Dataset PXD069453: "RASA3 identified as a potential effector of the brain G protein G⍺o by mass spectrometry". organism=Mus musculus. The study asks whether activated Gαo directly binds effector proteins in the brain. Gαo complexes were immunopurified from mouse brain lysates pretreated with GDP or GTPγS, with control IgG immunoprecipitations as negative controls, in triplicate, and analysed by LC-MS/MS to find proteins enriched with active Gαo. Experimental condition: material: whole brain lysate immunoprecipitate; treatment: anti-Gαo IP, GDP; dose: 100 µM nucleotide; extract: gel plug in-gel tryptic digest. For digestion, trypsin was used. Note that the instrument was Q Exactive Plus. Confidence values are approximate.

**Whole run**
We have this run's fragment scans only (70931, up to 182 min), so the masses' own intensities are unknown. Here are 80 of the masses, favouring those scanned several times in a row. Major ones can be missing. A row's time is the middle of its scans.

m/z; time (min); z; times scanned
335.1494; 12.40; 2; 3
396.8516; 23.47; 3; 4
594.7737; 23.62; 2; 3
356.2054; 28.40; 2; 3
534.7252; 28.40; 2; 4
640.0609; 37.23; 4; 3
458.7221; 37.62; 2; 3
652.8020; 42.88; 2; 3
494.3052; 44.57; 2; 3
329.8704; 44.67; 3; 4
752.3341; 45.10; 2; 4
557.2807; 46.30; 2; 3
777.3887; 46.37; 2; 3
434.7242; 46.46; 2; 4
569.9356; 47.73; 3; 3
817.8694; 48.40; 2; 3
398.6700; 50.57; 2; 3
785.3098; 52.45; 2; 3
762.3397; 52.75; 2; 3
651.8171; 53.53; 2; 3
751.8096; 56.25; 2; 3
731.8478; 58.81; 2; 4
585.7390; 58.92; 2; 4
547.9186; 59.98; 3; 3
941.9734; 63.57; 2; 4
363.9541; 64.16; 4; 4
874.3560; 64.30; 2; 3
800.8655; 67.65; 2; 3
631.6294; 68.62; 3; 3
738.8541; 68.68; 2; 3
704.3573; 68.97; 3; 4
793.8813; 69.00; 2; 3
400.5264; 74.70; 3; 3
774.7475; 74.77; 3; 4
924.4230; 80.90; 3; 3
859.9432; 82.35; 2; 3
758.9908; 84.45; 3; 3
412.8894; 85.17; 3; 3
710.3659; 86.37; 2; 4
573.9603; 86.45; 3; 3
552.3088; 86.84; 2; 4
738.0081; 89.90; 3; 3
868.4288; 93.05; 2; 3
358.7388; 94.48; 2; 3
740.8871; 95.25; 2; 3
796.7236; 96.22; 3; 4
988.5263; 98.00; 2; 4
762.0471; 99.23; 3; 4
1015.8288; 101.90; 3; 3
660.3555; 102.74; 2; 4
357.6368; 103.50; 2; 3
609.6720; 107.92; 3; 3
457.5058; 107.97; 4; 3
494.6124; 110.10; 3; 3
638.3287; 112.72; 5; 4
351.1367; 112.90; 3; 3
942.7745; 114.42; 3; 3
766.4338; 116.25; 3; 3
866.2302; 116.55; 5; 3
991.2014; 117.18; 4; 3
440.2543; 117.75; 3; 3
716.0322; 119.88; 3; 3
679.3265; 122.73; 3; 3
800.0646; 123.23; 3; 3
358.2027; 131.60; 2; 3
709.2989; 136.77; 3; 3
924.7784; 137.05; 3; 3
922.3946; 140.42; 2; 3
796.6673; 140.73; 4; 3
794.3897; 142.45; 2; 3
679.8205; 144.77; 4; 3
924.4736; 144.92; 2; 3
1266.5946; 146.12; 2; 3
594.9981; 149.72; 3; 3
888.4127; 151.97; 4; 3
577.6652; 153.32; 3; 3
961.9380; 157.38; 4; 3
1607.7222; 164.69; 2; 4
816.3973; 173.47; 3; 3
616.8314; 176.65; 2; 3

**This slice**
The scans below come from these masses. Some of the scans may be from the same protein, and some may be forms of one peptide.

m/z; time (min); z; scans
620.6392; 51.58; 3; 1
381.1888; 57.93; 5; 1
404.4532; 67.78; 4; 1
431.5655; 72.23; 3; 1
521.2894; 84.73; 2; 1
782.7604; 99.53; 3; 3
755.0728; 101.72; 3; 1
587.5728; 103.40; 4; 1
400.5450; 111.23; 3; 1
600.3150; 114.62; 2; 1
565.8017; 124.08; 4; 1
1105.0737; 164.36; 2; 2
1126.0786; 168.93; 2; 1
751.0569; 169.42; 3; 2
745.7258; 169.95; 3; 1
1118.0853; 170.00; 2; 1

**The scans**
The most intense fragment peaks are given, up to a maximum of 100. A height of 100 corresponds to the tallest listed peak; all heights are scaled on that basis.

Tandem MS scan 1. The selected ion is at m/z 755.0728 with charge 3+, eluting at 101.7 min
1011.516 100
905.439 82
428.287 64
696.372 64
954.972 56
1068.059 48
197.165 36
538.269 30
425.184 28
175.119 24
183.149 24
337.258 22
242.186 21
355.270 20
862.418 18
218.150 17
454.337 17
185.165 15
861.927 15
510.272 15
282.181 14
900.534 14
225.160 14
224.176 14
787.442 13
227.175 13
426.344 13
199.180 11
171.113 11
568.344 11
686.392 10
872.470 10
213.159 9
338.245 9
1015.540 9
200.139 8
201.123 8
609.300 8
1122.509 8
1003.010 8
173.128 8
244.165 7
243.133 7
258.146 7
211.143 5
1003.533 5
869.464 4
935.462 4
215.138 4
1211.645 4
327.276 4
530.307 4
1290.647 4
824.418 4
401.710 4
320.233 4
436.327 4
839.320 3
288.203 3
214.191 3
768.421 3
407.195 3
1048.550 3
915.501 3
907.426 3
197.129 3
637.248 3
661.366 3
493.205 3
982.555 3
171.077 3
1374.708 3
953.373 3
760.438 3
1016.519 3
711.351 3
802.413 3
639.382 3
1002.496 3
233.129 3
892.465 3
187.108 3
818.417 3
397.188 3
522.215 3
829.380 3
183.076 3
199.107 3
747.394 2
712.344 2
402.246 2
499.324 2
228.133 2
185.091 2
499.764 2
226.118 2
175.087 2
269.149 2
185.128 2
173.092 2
Assigned peaks: y1 +R = 175.119, y2 +L = 288.203, y3 +N = 402.246, y4 +Q = 530.307, y6 +GV = 686.392, y7 +T = 787.442, y8 +L = 900.534, y12^2 = 696.372, y15^2 +SED = 861.927, y16^2 +S = 905.439, y17^2 +V = 954.972, y18^2 +L = 1011.516, y19^2 +L = 1068.059, b2 +KL = 242.186, b3 +L = 355.270, b4 +V = 454.337, b8 = 872.470, y9-17^2 = 499.764, y11-17 = 1211.645, y12-17 = 1374.708, y18-17^2 = 1003.010, b2-18 = 224.176, b2-17 = 225.160, b3-18 = 337.258, b3-17 = 338.245, b4-18 = 436.327, b10-17^2 = 538.269, a2 = 214.191, a3 = 327.276, a4 = 426.344, int. LV-28 = 185.165, int. VS = 187.108, int. LT-18 = 197.129, int. LL-28 = 199.180, int. VQ-28 = 200.139, int. LV = 213.159, int. LT = 215.138, int. LL = 227.175, int. VQ = 228.133, int. TGV = 258.146
Candidate: KLLVSSEDYGRDLTGVQNLR, probability 0.99
Protein: Spectrin alpha chain, non-erythrocytic 1 (Sptan1, P16546)

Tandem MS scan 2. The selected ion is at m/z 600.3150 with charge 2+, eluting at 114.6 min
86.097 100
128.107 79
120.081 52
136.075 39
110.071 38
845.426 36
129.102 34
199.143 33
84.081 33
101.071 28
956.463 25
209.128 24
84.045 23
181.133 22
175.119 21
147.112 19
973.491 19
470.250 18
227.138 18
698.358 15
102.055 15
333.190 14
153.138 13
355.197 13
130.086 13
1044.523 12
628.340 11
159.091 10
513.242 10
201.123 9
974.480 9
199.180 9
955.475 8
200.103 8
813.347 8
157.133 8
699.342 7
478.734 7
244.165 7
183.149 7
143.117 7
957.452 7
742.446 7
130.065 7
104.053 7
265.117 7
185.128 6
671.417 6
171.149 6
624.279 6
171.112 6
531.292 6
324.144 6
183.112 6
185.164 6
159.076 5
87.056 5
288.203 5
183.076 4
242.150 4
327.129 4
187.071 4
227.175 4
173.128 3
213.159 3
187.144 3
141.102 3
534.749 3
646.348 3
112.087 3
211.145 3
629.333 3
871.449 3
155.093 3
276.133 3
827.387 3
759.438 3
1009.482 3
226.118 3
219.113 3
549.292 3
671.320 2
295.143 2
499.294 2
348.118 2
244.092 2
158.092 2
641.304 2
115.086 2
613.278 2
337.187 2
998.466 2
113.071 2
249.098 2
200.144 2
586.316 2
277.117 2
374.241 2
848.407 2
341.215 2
Assigned peaks: y1 +K = 147.112, y2 +W = 333.190, y3 +H = 470.250, y5 +VE = 698.358, y6 +F = 845.426, y7 +Q = 973.491, y8 +A = 1044.523, b2 +[Acetyl]-LA = 227.138, b3 +Q = 355.197, y1-18 = 129.102, y1-17 = 130.086, y7-18 = 955.475, y7-17 = 956.463, y7-17^2 = 478.734, b2-18 = 209.128, b3-18 = 337.187, a1 = 128.107, a2 = 199.143, int. AQ = 200.103, int. QF = 276.133, int. HW = 324.144, int. FVEH = 513.242, imm. E-18 = 84.045, imm. K-17 = 84.081, imm. L/I = 86.097, imm. Q = 101.071, imm. E = 102.055, imm. H = 110.071, imm. F = 120.081, imm. W = 159.091
Candidate: [Acetyl]-LAQFVEHWK, probability 0.80
Protein: Spectrin alpha chain, non-erythrocytic 1 (Sptan1, P16546), if the peptide is right

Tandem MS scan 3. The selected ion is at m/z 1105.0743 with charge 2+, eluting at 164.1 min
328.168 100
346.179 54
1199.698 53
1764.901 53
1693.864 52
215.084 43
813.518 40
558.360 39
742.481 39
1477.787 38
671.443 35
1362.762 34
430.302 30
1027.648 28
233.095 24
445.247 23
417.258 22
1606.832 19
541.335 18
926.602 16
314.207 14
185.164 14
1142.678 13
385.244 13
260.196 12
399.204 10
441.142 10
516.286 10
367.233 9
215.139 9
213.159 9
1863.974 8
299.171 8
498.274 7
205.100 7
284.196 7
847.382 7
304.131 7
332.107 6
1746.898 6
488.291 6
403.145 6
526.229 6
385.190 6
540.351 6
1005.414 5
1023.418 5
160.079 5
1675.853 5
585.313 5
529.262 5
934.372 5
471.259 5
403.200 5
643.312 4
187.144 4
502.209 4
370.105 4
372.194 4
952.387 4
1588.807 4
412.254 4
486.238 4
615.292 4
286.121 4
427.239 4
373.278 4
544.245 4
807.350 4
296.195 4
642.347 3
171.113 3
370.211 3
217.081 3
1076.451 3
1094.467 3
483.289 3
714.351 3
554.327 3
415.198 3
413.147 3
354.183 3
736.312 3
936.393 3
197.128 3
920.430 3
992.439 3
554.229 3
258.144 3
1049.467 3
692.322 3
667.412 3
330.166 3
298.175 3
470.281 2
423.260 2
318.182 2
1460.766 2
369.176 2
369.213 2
Assigned peaks: y2 +LK = 260.196, y3 +L = 373.278, y4 +G = 430.302, y5 +Q = 558.360, y6 +I = 671.443, y7 +A = 742.481, y8 +A = 813.518, y9 +L = 926.602, y10 +T = 1027.648, y11 +D = 1142.678, y12 +G = 1199.698, y13 +Y = 1362.762, y14 +D = 1477.787, y15 +E = 1606.832, y16 +S = 1693.864, y17 +A = 1764.901, y18 +V = 1863.974, b2 +MT = 233.095, b3 +L = 346.179, b4 +V = 445.247, b5 +A = 516.286, b8 +SED = 847.382, y5-17 = 541.335, y14-17 = 1460.766, y15-18 = 1588.807, y16-18 = 1675.853, y17-18 = 1746.898, b2-18 = 215.084, b3-18 = 328.168, b4-18 = 427.239, b5-18 = 498.274, b7-18 = 714.351, b9-18 = 992.439, b10-18 = 1049.467, a2 = 205.100, a3 = 318.182, a5 = 488.291, int. VA = 171.113, int. LV-28 = 185.164, int. TL-28 = 187.144, int. TL-18 = 197.128, int. LV = 213.159, int. TL = 215.139, int. SE = 217.081, int. VAS = 258.144, int. LVA = 284.196, int. TLV-18 = 296.195, int. IQG = 299.171, int. TLV = 314.207, int. DTL = 330.166, int. SED = 332.107, int. AIQG = 370.211, int. TLVA = 385.244, int. ASED = 403.145, int. IQGL = 412.254
Candidate: MTLVASEDYGDTLAAIQGLLK, probability 0.99
Protein: Spectrin alpha chain, non-erythrocytic 1 (Sptan1, P16546)

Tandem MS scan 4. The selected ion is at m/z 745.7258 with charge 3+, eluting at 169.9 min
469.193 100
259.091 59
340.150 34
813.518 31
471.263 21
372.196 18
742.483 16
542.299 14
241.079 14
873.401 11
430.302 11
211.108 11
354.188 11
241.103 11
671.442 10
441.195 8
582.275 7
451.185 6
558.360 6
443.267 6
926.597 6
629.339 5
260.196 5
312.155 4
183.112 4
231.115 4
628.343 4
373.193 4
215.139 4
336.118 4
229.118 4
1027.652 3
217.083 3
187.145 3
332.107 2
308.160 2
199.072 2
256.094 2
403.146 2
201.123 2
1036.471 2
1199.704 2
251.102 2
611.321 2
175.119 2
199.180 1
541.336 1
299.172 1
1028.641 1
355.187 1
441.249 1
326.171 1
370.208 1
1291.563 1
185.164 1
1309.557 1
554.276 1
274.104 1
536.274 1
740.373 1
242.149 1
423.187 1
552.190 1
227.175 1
Against scan 3, this peptide measures about 26.02 Da heavier. Shared peaks include scan 3's y4, y5, y6, y7, y8, y9, y10 and y12. Moved by the same mass: that scan's b3 to 372.196, b4 to 471.263, b5 to 542.299, b8 to 873.401.
Assigned peaks: y2 +LK = 260.196, y3^2 +L = 187.145, y4 +G = 430.302, y5 +Q = 558.360, y6 +I = 671.442, y7 +A = 742.483, y8 +A = 813.518, y9 +L = 926.597, y10 +T = 1027.652, y12 +GD = 1199.704, b3 +[Delta:H(2)C(2)]-MTL = 372.196, b4 +V = 471.263, b5 +A = 542.299, b6 +S = 629.339, b8 +ED = 873.401, b9 +Y = 1036.471, b12 +GDT = 1309.557, y5-17 = 541.336, b2-18 = 241.103, b3-18 = 354.188, b6-18 = 611.321, b7-18 = 740.373, b12-18 = 1291.563, a2 = 231.115, a4 = 443.267, int. GDT-18 = 256.094, int. GDT = 274.104, int. IQG = 299.172, int. SED = 332.107, int. DYG = 336.118, int. AIQG = 370.208, int. ASED = 403.146
Candidate: [Delta:H(2)C(2)]-MTLVASEDYGDTLAAIQGLLK, probability 0.90
Protein: Spectrin alpha chain, non-erythrocytic 1 (Sptan1, P16546)

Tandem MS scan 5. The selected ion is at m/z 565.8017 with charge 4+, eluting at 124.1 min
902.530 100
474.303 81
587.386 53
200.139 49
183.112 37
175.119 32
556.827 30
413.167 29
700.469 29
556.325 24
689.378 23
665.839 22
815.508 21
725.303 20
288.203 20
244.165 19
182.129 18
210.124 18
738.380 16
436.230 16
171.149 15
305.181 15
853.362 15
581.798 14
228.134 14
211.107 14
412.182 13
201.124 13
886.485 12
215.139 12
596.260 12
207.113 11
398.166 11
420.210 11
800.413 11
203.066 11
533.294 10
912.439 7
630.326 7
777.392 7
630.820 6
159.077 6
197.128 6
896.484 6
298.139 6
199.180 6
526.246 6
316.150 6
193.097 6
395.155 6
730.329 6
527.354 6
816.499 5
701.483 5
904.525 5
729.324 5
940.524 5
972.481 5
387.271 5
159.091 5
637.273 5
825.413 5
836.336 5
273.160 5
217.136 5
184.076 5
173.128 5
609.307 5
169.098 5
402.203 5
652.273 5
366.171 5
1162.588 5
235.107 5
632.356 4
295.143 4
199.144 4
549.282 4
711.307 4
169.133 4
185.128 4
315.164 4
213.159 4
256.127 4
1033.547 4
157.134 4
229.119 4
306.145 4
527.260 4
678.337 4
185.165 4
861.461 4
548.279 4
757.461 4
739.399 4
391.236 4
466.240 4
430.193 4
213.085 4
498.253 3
Assigned peaks: y3 +TGK = 305.181, y4 +D = 420.210, y5 +L = 533.294, y6 +V = 632.356, y7 +G = 689.378, b8 = 896.484, b9 +H = 1033.547, b10 +E = 1162.588, b10^2 = 581.798, b11^2 +P = 630.326, b12^2 +A = 665.839, y4-18 = 402.203, y8-17 = 800.413
Candidate: [Acetyl]-RLEAELAAHEPAIQGVLDTGK, probability 0.30
Protein: Spectrin alpha chain, non-erythrocytic 1 (Sptan1, P16546), if the peptide is right

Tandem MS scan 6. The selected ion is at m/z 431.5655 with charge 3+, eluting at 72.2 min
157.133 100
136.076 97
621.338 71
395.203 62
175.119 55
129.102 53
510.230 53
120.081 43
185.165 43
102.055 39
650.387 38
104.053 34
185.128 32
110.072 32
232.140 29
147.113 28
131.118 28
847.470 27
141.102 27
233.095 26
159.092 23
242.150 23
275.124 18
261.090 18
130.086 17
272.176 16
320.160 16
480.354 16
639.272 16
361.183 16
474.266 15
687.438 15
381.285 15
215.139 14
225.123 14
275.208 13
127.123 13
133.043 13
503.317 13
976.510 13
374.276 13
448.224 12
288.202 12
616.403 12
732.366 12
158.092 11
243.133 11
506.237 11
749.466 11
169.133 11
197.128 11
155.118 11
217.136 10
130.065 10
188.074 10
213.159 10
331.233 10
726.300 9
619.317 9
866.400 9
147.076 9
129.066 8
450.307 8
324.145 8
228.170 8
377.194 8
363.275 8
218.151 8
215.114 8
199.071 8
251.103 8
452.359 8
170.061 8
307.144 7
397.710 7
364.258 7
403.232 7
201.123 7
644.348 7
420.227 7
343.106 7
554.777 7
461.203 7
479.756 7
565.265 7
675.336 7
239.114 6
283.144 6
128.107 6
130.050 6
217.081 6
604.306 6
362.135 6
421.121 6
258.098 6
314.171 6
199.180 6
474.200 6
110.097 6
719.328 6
Assigned peaks: y1 +R = 175.119, y2 +G = 232.140, y3 +Y = 395.203, y4 +D = 510.230, y5 +E = 639.272, y6 +S = 726.300, b1 +[Delta:H(2)C(2)]-K = 155.118, b3 +LL = 381.285, b4 +V = 480.354, y1-17 = 158.092, y2-17 = 215.114, y3-18 = 377.194, b3-18 = 363.275, b3-17 = 364.258, a1 = 127.123, a4 = 452.359, imm. E = 102.055, imm. Y = 136.076
Candidate: [Delta:H(2)C(2)]-KLLVSSEDYGR, probability 0.55
Protein: Spectrin alpha chain, non-erythrocytic 1 (Sptan1, P16546), if the peptide is right

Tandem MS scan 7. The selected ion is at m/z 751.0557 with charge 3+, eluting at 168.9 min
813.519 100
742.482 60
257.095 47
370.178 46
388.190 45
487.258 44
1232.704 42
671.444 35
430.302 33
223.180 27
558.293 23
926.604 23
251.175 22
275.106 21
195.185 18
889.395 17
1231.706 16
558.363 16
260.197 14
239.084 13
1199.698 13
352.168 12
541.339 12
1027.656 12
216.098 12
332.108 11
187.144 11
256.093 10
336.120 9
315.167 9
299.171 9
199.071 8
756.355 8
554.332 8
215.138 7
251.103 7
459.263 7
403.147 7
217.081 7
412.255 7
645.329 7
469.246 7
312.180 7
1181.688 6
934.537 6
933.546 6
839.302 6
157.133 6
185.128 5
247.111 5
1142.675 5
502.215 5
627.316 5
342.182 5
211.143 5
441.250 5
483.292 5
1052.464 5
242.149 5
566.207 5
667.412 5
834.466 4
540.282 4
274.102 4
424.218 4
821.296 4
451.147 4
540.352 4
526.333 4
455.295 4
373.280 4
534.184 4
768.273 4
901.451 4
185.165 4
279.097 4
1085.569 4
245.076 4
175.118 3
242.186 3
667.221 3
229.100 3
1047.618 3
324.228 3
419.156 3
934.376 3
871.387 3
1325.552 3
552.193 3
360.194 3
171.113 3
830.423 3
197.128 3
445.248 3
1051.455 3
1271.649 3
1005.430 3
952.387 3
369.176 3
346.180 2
Relative to scan 3, this peptide measures about 42.01 Da heavier. Shared peaks include scan 3's y5, y6, y7, y8, y9, y10, y11 and y12. Shifted by that mass: that scan's b2 to 275.106, b3 to 388.190, b4 to 487.258, b5 to 558.293, b8 to 889.395.
Assigned peaks: y2 +LK = 260.197, y3 +L = 373.280, y3^2 = 187.144, y4 +G = 430.302, y5 +Q = 558.363, y6 +I = 671.444, y7 +A = 742.482, y8 +A = 813.519, y9 +L = 926.604, y10 +T = 1027.656, y11 +D = 1142.675, y12 +G = 1199.698, b2 +[Acetyl]-MT = 275.106, b3 +L = 388.190, b4 +V = 487.258, b5 +A = 558.293, b6 +S = 645.329, b8 +ED = 889.395, b9 +Y = 1052.464, b12 +GDT = 1325.552, y2-18 = 242.186, y5-17 = 541.339, y9-17^2 = 455.295, y12-18 = 1181.688, b2-18 = 257.095, b3-18 = 370.178, b4-18 = 469.246, b5-18 = 540.282, b6-18 = 627.316, b7-18 = 756.355, b8-18 = 871.387, a2 = 247.111, a3 = 360.194, a4 = 459.263, int. LA-28 = 157.133, int. VA = 171.113, int. LA = 185.128, int. TL-18 = 197.128, int. SE-18 = 199.071, int. TL = 215.138, int. SE = 217.081, int. IQ = 242.149, int. ED = 245.076, int. DY-28 = 251.103, int. GDT-18 = 256.093, int. GDT = 274.102, int. DY = 279.097, int. IQG = 299.171, int. SED = 332.108, int. DYG = 336.120, int. ASED = 403.147, int. IQGL = 412.255, int. DYGD = 451.147
Candidate: [Acetyl]-MTLVASEDYGDTLAAIQGLLK, probability 0.85
Protein: Spectrin alpha chain, non-erythrocytic 1 (Sptan1, P16546)

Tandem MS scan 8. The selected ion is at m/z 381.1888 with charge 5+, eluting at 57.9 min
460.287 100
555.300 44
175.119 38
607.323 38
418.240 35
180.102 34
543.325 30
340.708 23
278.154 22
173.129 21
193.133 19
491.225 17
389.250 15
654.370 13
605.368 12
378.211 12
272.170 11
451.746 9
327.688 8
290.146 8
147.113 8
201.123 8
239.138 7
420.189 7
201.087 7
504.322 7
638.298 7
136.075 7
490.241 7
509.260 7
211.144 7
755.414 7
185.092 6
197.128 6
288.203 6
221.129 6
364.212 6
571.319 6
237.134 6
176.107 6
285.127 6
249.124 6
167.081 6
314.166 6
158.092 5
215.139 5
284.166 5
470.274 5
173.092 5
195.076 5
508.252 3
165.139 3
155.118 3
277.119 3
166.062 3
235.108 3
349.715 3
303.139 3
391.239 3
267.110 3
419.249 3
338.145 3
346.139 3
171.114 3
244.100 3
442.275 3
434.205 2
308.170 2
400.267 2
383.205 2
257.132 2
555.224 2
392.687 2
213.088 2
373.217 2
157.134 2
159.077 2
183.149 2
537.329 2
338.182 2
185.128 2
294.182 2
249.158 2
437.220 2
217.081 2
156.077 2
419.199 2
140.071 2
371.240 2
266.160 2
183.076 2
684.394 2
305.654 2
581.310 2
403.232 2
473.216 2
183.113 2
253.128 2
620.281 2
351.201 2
Assigned peaks: y1 +R = 175.119, y2 +D = 290.146, y3 +K = 418.240, y4 +H = 555.300, y4^2 = 278.154, y5 +V = 654.370, y5^2 = 327.688, y6 +T = 755.414, y6^2 = 378.211, y7^2 +F = 451.746, y8^2 +D = 509.260, b1 +[Acetyl]-K = 171.114, b2 +H = 308.170, b4 +EA = 508.252, b6^2 +FE = 392.687, y1-17 = 158.092, b3-17 = 420.189, b4-18 = 490.241, b4-17 = 491.225, b5-17 = 638.298, b7-18^2 = 434.205, int. HEA = 338.145, int. TVH = 338.182
Candidate: [Acetyl]-KHEAFETDFTVHKDR, probability 0.90
Protein: Spectrin alpha chain, non-erythrocytic 1 (Sptan1, P16546)

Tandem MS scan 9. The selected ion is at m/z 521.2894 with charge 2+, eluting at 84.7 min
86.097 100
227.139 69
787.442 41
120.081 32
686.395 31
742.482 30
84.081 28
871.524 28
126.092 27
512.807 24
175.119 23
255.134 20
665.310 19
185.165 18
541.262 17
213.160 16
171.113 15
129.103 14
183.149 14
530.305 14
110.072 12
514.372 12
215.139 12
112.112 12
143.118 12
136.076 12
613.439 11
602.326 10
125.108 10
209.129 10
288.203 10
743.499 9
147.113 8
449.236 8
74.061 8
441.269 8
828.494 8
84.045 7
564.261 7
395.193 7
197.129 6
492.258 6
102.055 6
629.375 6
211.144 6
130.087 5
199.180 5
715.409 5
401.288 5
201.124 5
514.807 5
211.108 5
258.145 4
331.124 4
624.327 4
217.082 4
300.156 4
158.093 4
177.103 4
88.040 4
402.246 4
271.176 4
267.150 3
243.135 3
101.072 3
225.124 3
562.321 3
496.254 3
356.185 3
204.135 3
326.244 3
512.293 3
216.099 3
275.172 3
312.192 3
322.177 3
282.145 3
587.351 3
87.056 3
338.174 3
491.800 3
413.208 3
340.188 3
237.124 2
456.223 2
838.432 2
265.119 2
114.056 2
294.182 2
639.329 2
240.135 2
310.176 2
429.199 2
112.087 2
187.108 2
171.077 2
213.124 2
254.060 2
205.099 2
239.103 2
Relative to scan 1, this peptide measures about 1221.63 Da lighter. Shared peaks include that scan's y1, y2, y3, y4, y6 and y7.
Assigned peaks: y1 +R = 175.119, y2 +L = 288.203, y3 +N = 402.246, y4 +Q = 530.305, y5 +V = 629.375, y6 +G = 686.395, y7 +T = 787.442, b2 +[Delta:H(2)C(2)]-DL = 255.134, b3 +T = 356.185, b4 +G = 413.208, y1-17 = 158.093, y2-17 = 271.176, y4-18 = 512.293, b2-18 = 237.124, b3-18 = 338.174, b4-18 = 395.193, a1 = 114.056, a2 = 227.139, int. TGV-18 = 240.135, int. TGV = 258.145, imm. T = 74.061, imm. Q-17 = 84.045, imm. L/I = 86.097, imm. N = 87.056, imm. D = 88.040, imm. Q = 101.072, imm. R-17 = 112.087
Candidate: [Delta:H(2)C(2)]-DLTGVQNLR, probability 0.80
Protein: Spectrin alpha chain, non-erythrocytic 1 (Sptan1, P16546), if the peptide is right

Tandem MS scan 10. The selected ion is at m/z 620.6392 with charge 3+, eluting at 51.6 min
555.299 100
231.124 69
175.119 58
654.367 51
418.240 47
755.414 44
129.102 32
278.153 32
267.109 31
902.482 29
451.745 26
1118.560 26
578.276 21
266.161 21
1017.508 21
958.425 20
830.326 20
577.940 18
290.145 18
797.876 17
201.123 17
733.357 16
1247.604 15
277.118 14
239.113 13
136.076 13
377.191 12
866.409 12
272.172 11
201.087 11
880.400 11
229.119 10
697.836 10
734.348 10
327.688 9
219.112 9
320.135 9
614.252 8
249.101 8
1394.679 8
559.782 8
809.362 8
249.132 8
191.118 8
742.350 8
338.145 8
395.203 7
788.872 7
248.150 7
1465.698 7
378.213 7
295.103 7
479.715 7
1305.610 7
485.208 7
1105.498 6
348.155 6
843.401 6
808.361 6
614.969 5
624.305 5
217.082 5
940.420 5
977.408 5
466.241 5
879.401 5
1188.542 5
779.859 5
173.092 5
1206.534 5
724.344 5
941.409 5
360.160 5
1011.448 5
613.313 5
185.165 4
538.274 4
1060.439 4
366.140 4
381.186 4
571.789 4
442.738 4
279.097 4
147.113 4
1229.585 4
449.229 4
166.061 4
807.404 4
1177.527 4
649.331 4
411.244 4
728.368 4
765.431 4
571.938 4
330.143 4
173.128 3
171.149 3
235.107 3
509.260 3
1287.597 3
Compared with scan 8, this peptide measures about 42.01 Da lighter. Shared peaks include that scan's y4, y4^2, y5, y5^2, y6, y6^2, y7^2 and y8^2. Shifted by that mass: that scan's b2 to 266.161, b4 to 466.241.
Assigned peaks: y1 +R = 175.119, y2 +D = 290.145, y3 +K = 418.240, y4 +H = 555.299, y4^2 = 278.153, y5 +V = 654.367, y5^2 = 327.688, y6 +T = 755.414, y6^2 = 378.213, y7 +F = 902.482, y7^2 = 451.745, y8 +D = 1017.508, y8^2 = 509.260, y9 +T = 1118.560, y9^2 = 559.782, y10 +E = 1247.604, y10^2 = 624.305, y11 +F = 1394.679, y11^2 = 697.836, y12 +A = 1465.698, y12^2 = 733.357, y13^2 +E = 797.876, y14^2 +H = 866.409, y14^3 = 577.940, b2 +KH = 266.161, b3 +E = 395.203, b4 +A = 466.241, b5 +F = 613.313, b6 +E = 742.350, b7 +T = 843.401, b8 +D = 958.425, b8^2 = 479.715, b9 +F = 1105.498, b10 +T = 1206.534, b11 +V = 1305.610, y4-17 = 538.274, y7-18^2 = 442.738, y10-18 = 1229.585, y13-18^2 = 788.872, b2-18 = 248.150, b2-17 = 249.132, b3-18 = 377.191, b6-18 = 724.344, b8-18 = 940.420, b10-18 = 1188.542, b11-18 = 1287.597, precursor-17^3 = 614.969, int. EA-28 = 173.092, int. TV-28 = 173.128, int. AF-28 = 191.118, int. EA = 201.087, int. TV = 201.123, int. TD = 217.082, int. AF = 219.112, int. HE-28 = 239.113, int. HE = 267.109, int. FE = 277.118, int. HEA-18 = 320.135, int. EAF-18 = 330.143, int. HEA = 338.145, int. EAF = 348.155, int. HKD = 381.186, y14^3 iso1 = 578.276
Candidate: KHEAFETDFTVHKDR, probability 0.99
Protein: Spectrin alpha chain, non-erythrocytic 1 (Sptan1, P16546)

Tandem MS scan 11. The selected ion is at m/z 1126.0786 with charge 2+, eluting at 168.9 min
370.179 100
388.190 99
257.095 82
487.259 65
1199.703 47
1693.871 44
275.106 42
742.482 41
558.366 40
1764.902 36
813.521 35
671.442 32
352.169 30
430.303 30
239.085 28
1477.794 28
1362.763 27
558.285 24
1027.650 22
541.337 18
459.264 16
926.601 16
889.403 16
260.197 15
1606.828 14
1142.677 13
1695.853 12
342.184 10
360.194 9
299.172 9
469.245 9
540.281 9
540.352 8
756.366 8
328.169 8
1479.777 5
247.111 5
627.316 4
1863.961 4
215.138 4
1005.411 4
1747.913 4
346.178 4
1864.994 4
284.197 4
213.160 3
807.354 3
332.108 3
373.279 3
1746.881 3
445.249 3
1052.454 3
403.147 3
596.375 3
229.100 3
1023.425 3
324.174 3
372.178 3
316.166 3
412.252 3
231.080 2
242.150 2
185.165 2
Same neutral mass as scan 7, in a different charge state and at about the same time. Shared peaks include that scan's y5, y6, y7, y8, y9, y10, y11 and y12.
Assigned peaks: y2 +LK = 260.197, y3 +L = 373.279, y4 +G = 430.303, y5 +Q = 558.366, y6 +I = 671.442, y7 +A = 742.482, y8 +A = 813.521, y9 +L = 926.601, y10 +T = 1027.650, y11 +D = 1142.677, y12 +G = 1199.703, y13 +Y = 1362.763, y14 +D = 1477.794, y15 +E = 1606.828, y16 +S = 1693.871, y17 +A = 1764.902, y18 +V = 1863.961, b2 +[Acetyl]-MT = 275.106, b3 +L = 388.190, b4 +V = 487.259, b8 = 889.403, b9 +Y = 1052.454, y5-17 = 541.337, y17-18 = 1746.881, b2-18 = 257.095, b3-18 = 370.179, b4-18 = 469.245, b5-18 = 540.281, b6-18 = 627.316, b7-18 = 756.366, a2 = 247.111, a3 = 360.194, a4 = 459.264, int. LV-28 = 185.165, int. LV = 213.160, int. TL = 215.138, int. IQ = 242.150, int. LVA = 284.197, int. IQG = 299.172, int. SED = 332.108, int. ASED = 403.147, int. IQGL = 412.252
Candidate: [Acetyl]-MTLVASEDYGDTLAAIQGLLK, probability 0.75
Protein: Spectrin alpha chain, non-erythrocytic 1 (Sptan1, P16546), if the peptide is right

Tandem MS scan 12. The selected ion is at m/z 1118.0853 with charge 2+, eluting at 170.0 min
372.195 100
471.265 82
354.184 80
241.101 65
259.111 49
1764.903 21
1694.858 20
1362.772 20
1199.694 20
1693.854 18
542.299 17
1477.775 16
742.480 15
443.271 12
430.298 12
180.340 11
Assigned peaks: y4 = 430.298, y7 +AIQ = 742.480, y12 = 1199.694, y13 +Y = 1362.772, y14 +D = 1477.775, y16 +SE = 1693.854, y17 +A = 1764.903, b2 +[Delta:H(2)C(2)]-MT = 259.111, b3 +L = 372.195, b4 +V = 471.265, b5 +A = 542.299, b2-18 = 241.101, b3-18 = 354.184, a4 = 443.271, y16 iso1 = 1694.858
Candidate: [Delta:H(2)C(2)]-MTLVASEDYGDTLAAIQGLLK, probability 0.40
Protein: Spectrin alpha chain, non-erythrocytic 1 (Sptan1, P16546), if the peptide is right

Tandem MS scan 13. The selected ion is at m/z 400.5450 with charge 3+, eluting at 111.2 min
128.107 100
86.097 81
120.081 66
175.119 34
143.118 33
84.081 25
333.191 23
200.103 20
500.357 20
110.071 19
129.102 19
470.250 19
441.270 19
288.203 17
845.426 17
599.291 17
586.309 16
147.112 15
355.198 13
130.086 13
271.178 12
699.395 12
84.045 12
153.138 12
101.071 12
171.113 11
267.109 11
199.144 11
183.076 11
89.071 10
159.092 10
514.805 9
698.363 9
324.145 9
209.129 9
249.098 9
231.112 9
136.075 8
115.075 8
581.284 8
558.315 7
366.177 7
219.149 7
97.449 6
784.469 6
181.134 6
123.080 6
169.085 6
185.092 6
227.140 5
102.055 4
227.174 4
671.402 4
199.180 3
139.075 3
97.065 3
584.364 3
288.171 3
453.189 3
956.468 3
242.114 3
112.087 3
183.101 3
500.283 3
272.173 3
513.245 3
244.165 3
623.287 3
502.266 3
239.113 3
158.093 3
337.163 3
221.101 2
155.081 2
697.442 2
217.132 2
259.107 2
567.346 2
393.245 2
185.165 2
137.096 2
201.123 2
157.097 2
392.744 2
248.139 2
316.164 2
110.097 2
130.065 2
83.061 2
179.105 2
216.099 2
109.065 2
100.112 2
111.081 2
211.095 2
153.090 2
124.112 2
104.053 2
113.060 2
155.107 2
Assigned peaks: y1 +K = 147.112, y2 +W = 333.191, y3 +H = 470.250, y4 +E = 599.291, y5 +V = 698.363, y6 +F = 845.426, b2 +[Acetyl]-LA = 227.140, b3 +Q = 355.198, b4 +F = 502.266, y1-18 = 129.102, y1-17 = 130.086, y2-17 = 316.164, y4-18 = 581.284, y7-17 = 956.468, b2-18 = 209.129, a1 = 128.107, a2 = 199.144, int. AQ = 200.103, int. EH-28 = 239.113, int. EH-18 = 249.098, int. EH = 267.109, int. HW = 324.145, int. VEH = 366.177, int. EHW = 453.189, int. FVEH = 513.245, imm. E-18 = 84.045, imm. K-17 = 84.081, imm. L/I = 86.097, imm. Q = 101.071, imm. E = 102.055, imm. H = 110.071, imm. F = 120.081, imm. W = 159.092
Candidate: [Acetyl]-LAQFVEHWK, probability 0.85
Protein: Spectrin alpha chain, non-erythrocytic 1 (Sptan1, P16546)

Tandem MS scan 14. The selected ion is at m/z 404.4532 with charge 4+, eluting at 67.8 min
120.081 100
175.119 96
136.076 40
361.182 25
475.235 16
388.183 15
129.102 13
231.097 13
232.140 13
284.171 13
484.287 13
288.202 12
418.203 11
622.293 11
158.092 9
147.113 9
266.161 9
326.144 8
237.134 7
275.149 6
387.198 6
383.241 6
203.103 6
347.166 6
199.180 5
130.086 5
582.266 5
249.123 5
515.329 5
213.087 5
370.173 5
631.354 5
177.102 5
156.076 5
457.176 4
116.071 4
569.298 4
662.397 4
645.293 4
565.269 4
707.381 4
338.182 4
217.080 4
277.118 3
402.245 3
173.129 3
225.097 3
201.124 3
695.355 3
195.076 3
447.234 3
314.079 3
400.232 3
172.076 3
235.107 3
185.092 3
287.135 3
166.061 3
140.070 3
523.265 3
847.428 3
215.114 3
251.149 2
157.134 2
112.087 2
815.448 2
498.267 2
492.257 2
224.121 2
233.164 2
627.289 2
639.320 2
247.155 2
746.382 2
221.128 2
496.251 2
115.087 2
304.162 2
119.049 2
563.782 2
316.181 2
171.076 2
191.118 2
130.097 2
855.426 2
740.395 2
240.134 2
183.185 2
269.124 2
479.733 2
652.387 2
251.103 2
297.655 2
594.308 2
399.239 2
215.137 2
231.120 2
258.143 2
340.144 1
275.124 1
Assigned peaks: y1 +K = 147.113, y2 +H = 284.171, y3 +V = 383.241, y4 +T = 484.287, y5 +F = 631.354, y5^2 = 316.181, y6 +D = 746.382, y7 +T = 847.428, b4 = 492.257, b5 +F = 639.320, y1-18 = 129.102, y1-17 = 130.086, y2-18 = 266.161, y8-18^2 = 479.733, b2-17 = 275.149, b5-17 = 622.293, int. TVH = 338.182, imm. F = 120.081
Candidate: [Delta:H(2)C(2)]-KHEAFETDFTVHK, probability 0.55
Protein: Spectrin alpha chain, non-erythrocytic 1 (Sptan1, P16546), if the peptide is right

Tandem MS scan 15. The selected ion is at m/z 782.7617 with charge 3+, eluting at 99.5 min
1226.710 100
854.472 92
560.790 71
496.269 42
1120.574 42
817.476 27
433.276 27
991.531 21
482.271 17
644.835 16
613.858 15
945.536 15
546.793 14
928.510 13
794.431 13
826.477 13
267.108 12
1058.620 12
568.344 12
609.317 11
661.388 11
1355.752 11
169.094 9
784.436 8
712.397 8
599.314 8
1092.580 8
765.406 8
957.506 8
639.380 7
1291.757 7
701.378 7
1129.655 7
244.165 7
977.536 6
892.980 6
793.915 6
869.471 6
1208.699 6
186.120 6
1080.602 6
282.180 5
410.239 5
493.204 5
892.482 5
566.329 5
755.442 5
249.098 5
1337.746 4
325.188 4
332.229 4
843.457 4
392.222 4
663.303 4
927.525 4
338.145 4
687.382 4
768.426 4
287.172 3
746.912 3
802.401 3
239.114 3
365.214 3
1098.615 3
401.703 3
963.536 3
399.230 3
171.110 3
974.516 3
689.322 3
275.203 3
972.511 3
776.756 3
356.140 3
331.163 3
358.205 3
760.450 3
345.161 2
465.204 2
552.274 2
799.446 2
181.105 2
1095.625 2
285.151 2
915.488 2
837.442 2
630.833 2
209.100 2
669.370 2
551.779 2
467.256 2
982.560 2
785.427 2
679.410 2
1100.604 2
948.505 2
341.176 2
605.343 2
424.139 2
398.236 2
Assigned peaks: y3 +GKK = 332.229, y4 +T = 433.276, y6 +LD = 661.388, y7 +V = 760.450, y8 +G = 817.476, y9 +Q = 945.536, y10 +I = 1058.620, y11 +A = 1129.655, y12 +P = 1226.710, y12^2 = 613.858, y13 +E = 1355.752, y14^2 +H = 746.912, b3 +RLE = 399.230, b5 +AE = 599.314, b6 +L = 712.397, b7^2 +A = 392.222, b8 +A = 854.472, b9 +H = 991.531, b9^2 = 496.269, b10 +E = 1120.574, b10^2 = 560.790, b11^2 +P = 609.317, b12^2 +A = 644.835, b13^2 +I = 701.378, b14^2 +Q = 765.406, b15^2 +G = 793.915, b16^2 +V = 843.457, b18^2 +LD = 957.506, y9-18 = 927.525, y9-17 = 928.510, y12-18 = 1208.699, y12-17^2 = 605.343, y13-18 = 1337.746, y13-18^2 = 669.370, b8-17 = 837.442, b10-17^2 = 552.274, b18-18^2 = 948.505, a8 = 826.477, a9 = 963.536, a10 = 1092.580, precursor-18^3 = 776.756, int. HE-28 = 239.114, int. HE-18 = 249.098, int. HE = 267.108, int. PAI = 282.180, int. TGK = 287.172, int. AHE = 338.145, int. IQGV = 398.236, int. PAIQ = 410.239, int. PAIQGV = 566.329
Candidate: RLEAELAAHEPAIQGVLDTGKK, probability 0.99
Protein: Spectrin alpha chain, non-erythrocytic 1 (Sptan1, P16546)

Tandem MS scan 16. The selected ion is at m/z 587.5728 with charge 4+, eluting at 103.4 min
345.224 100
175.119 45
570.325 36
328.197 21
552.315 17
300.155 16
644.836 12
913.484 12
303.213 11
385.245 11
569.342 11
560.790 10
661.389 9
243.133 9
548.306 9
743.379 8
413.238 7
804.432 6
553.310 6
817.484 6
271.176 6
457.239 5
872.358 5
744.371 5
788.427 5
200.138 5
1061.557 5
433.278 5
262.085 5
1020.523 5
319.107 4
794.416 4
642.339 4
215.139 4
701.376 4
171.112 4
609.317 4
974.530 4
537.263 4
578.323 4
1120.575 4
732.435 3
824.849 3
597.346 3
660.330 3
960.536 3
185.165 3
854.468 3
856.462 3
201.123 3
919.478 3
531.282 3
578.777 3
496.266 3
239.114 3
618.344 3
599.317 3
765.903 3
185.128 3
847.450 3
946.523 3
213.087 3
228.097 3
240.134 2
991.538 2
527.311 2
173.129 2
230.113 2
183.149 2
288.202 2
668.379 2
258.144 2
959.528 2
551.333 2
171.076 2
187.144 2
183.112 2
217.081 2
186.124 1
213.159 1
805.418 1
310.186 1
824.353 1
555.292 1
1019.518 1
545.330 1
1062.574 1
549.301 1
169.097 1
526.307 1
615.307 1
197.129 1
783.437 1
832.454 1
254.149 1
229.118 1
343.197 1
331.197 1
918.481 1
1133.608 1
Relative to scan 15, this peptide measures about 1.00 Da heavier. Recurring here: scan 15's b10, b10^2, b11^2, b12^2, b13^2, y4, y6 and y8. Shifted by that mass, divided by the ion's charge: scan 15's b14^2 to 765.903, b15^2 to 794.416, y9 to 946.523.
Assigned peaks: y4 = 433.278, y5 +D = 548.306, y6 +L = 661.389, y6^2 = 331.197, y8 +GV = 817.484, y9 +Q[Deamidated] = 946.523, b5 = 599.317, b7 +LA = 783.437, b8 +A = 854.468, b9 +H = 991.538, b9^2 = 496.266, b10 +E = 1120.575, b10^2 = 560.790, b11^2 +P = 609.317, b12^2 +A = 644.836, b13^2 +I = 701.376, b14^2 +Q[Deamidated] = 765.903, b15^2 +G = 794.416, y5-17 = 531.282
Candidate: RLEAELAAHEPAIQ[Deamidated]GVLDTGKK, probability 0.95
Protein: Spectrin alpha chain, non-erythrocytic 1 (Sptan1, P16546)

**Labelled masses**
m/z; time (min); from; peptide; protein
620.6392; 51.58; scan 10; KHEAFETDFTVHKDR; Sptan1
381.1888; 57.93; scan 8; [Acetyl]-KHEAFETDFTVHKDR; Sptan1
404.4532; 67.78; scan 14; [Delta:H(2)C(2)]-KHEAFETDFTVHK (uncertain); Sptan1, if the peptide is right
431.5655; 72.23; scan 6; [Delta:H(2)C(2)]-KLLVSSEDYGR (uncertain); Sptan1, if the peptide is right
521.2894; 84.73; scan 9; [Delta:H(2)C(2)]-DLTGVQNLR (uncertain); Sptan1, if the peptide is right
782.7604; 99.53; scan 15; RLEAELAAHEPAIQGVLDTGKK; Sptan1
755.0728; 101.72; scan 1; KLLVSSEDYGRDLTGVQNLR; Sptan1
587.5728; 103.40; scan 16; RLEAELAAHEPAIQ[Deamidated]GVLDTGKK; Sptan1
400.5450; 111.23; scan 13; [Acetyl]-LAQFVEHWK; Sptan1
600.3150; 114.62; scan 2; [Acetyl]-LAQFVEHWK (uncertain); Sptan1, if the peptide is right
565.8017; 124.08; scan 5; [Acetyl]-RLEAELAAHEPAIQGVLDTGK (only a guess); Sptan1, if the peptide is right
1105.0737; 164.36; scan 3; MTLVASEDYGDTLAAIQGLLK; Sptan1
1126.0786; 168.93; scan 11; [Acetyl]-MTLVASEDYGDTLAAIQGLLK (uncertain); Sptan1, if the peptide is right
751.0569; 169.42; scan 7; [Acetyl]-MTLVASEDYGDTLAAIQGLLK; Sptan1
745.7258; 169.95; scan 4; [Delta:H(2)C(2)]-MTLVASEDYGDTLAAIQGLLK; Sptan1
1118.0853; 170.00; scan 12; [Delta:H(2)C(2)]-MTLVASEDYGDTLAAIQGLLK (only a guess); Sptan1, if the peptide is right

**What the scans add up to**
- Scans 1, 3, 4, 7, 8, 10, 13, 15 and 16: 5 peptides of Spectrin alpha chain, non-erythrocytic 1 (Sptan1, P16546). These scans cover residues 1784-1803, 1808-1829, 1845-1853 and 1890-1925 of its 2472 residues. Scans 2, 5, 6, 9, 11, 12 and 14 may belong here too.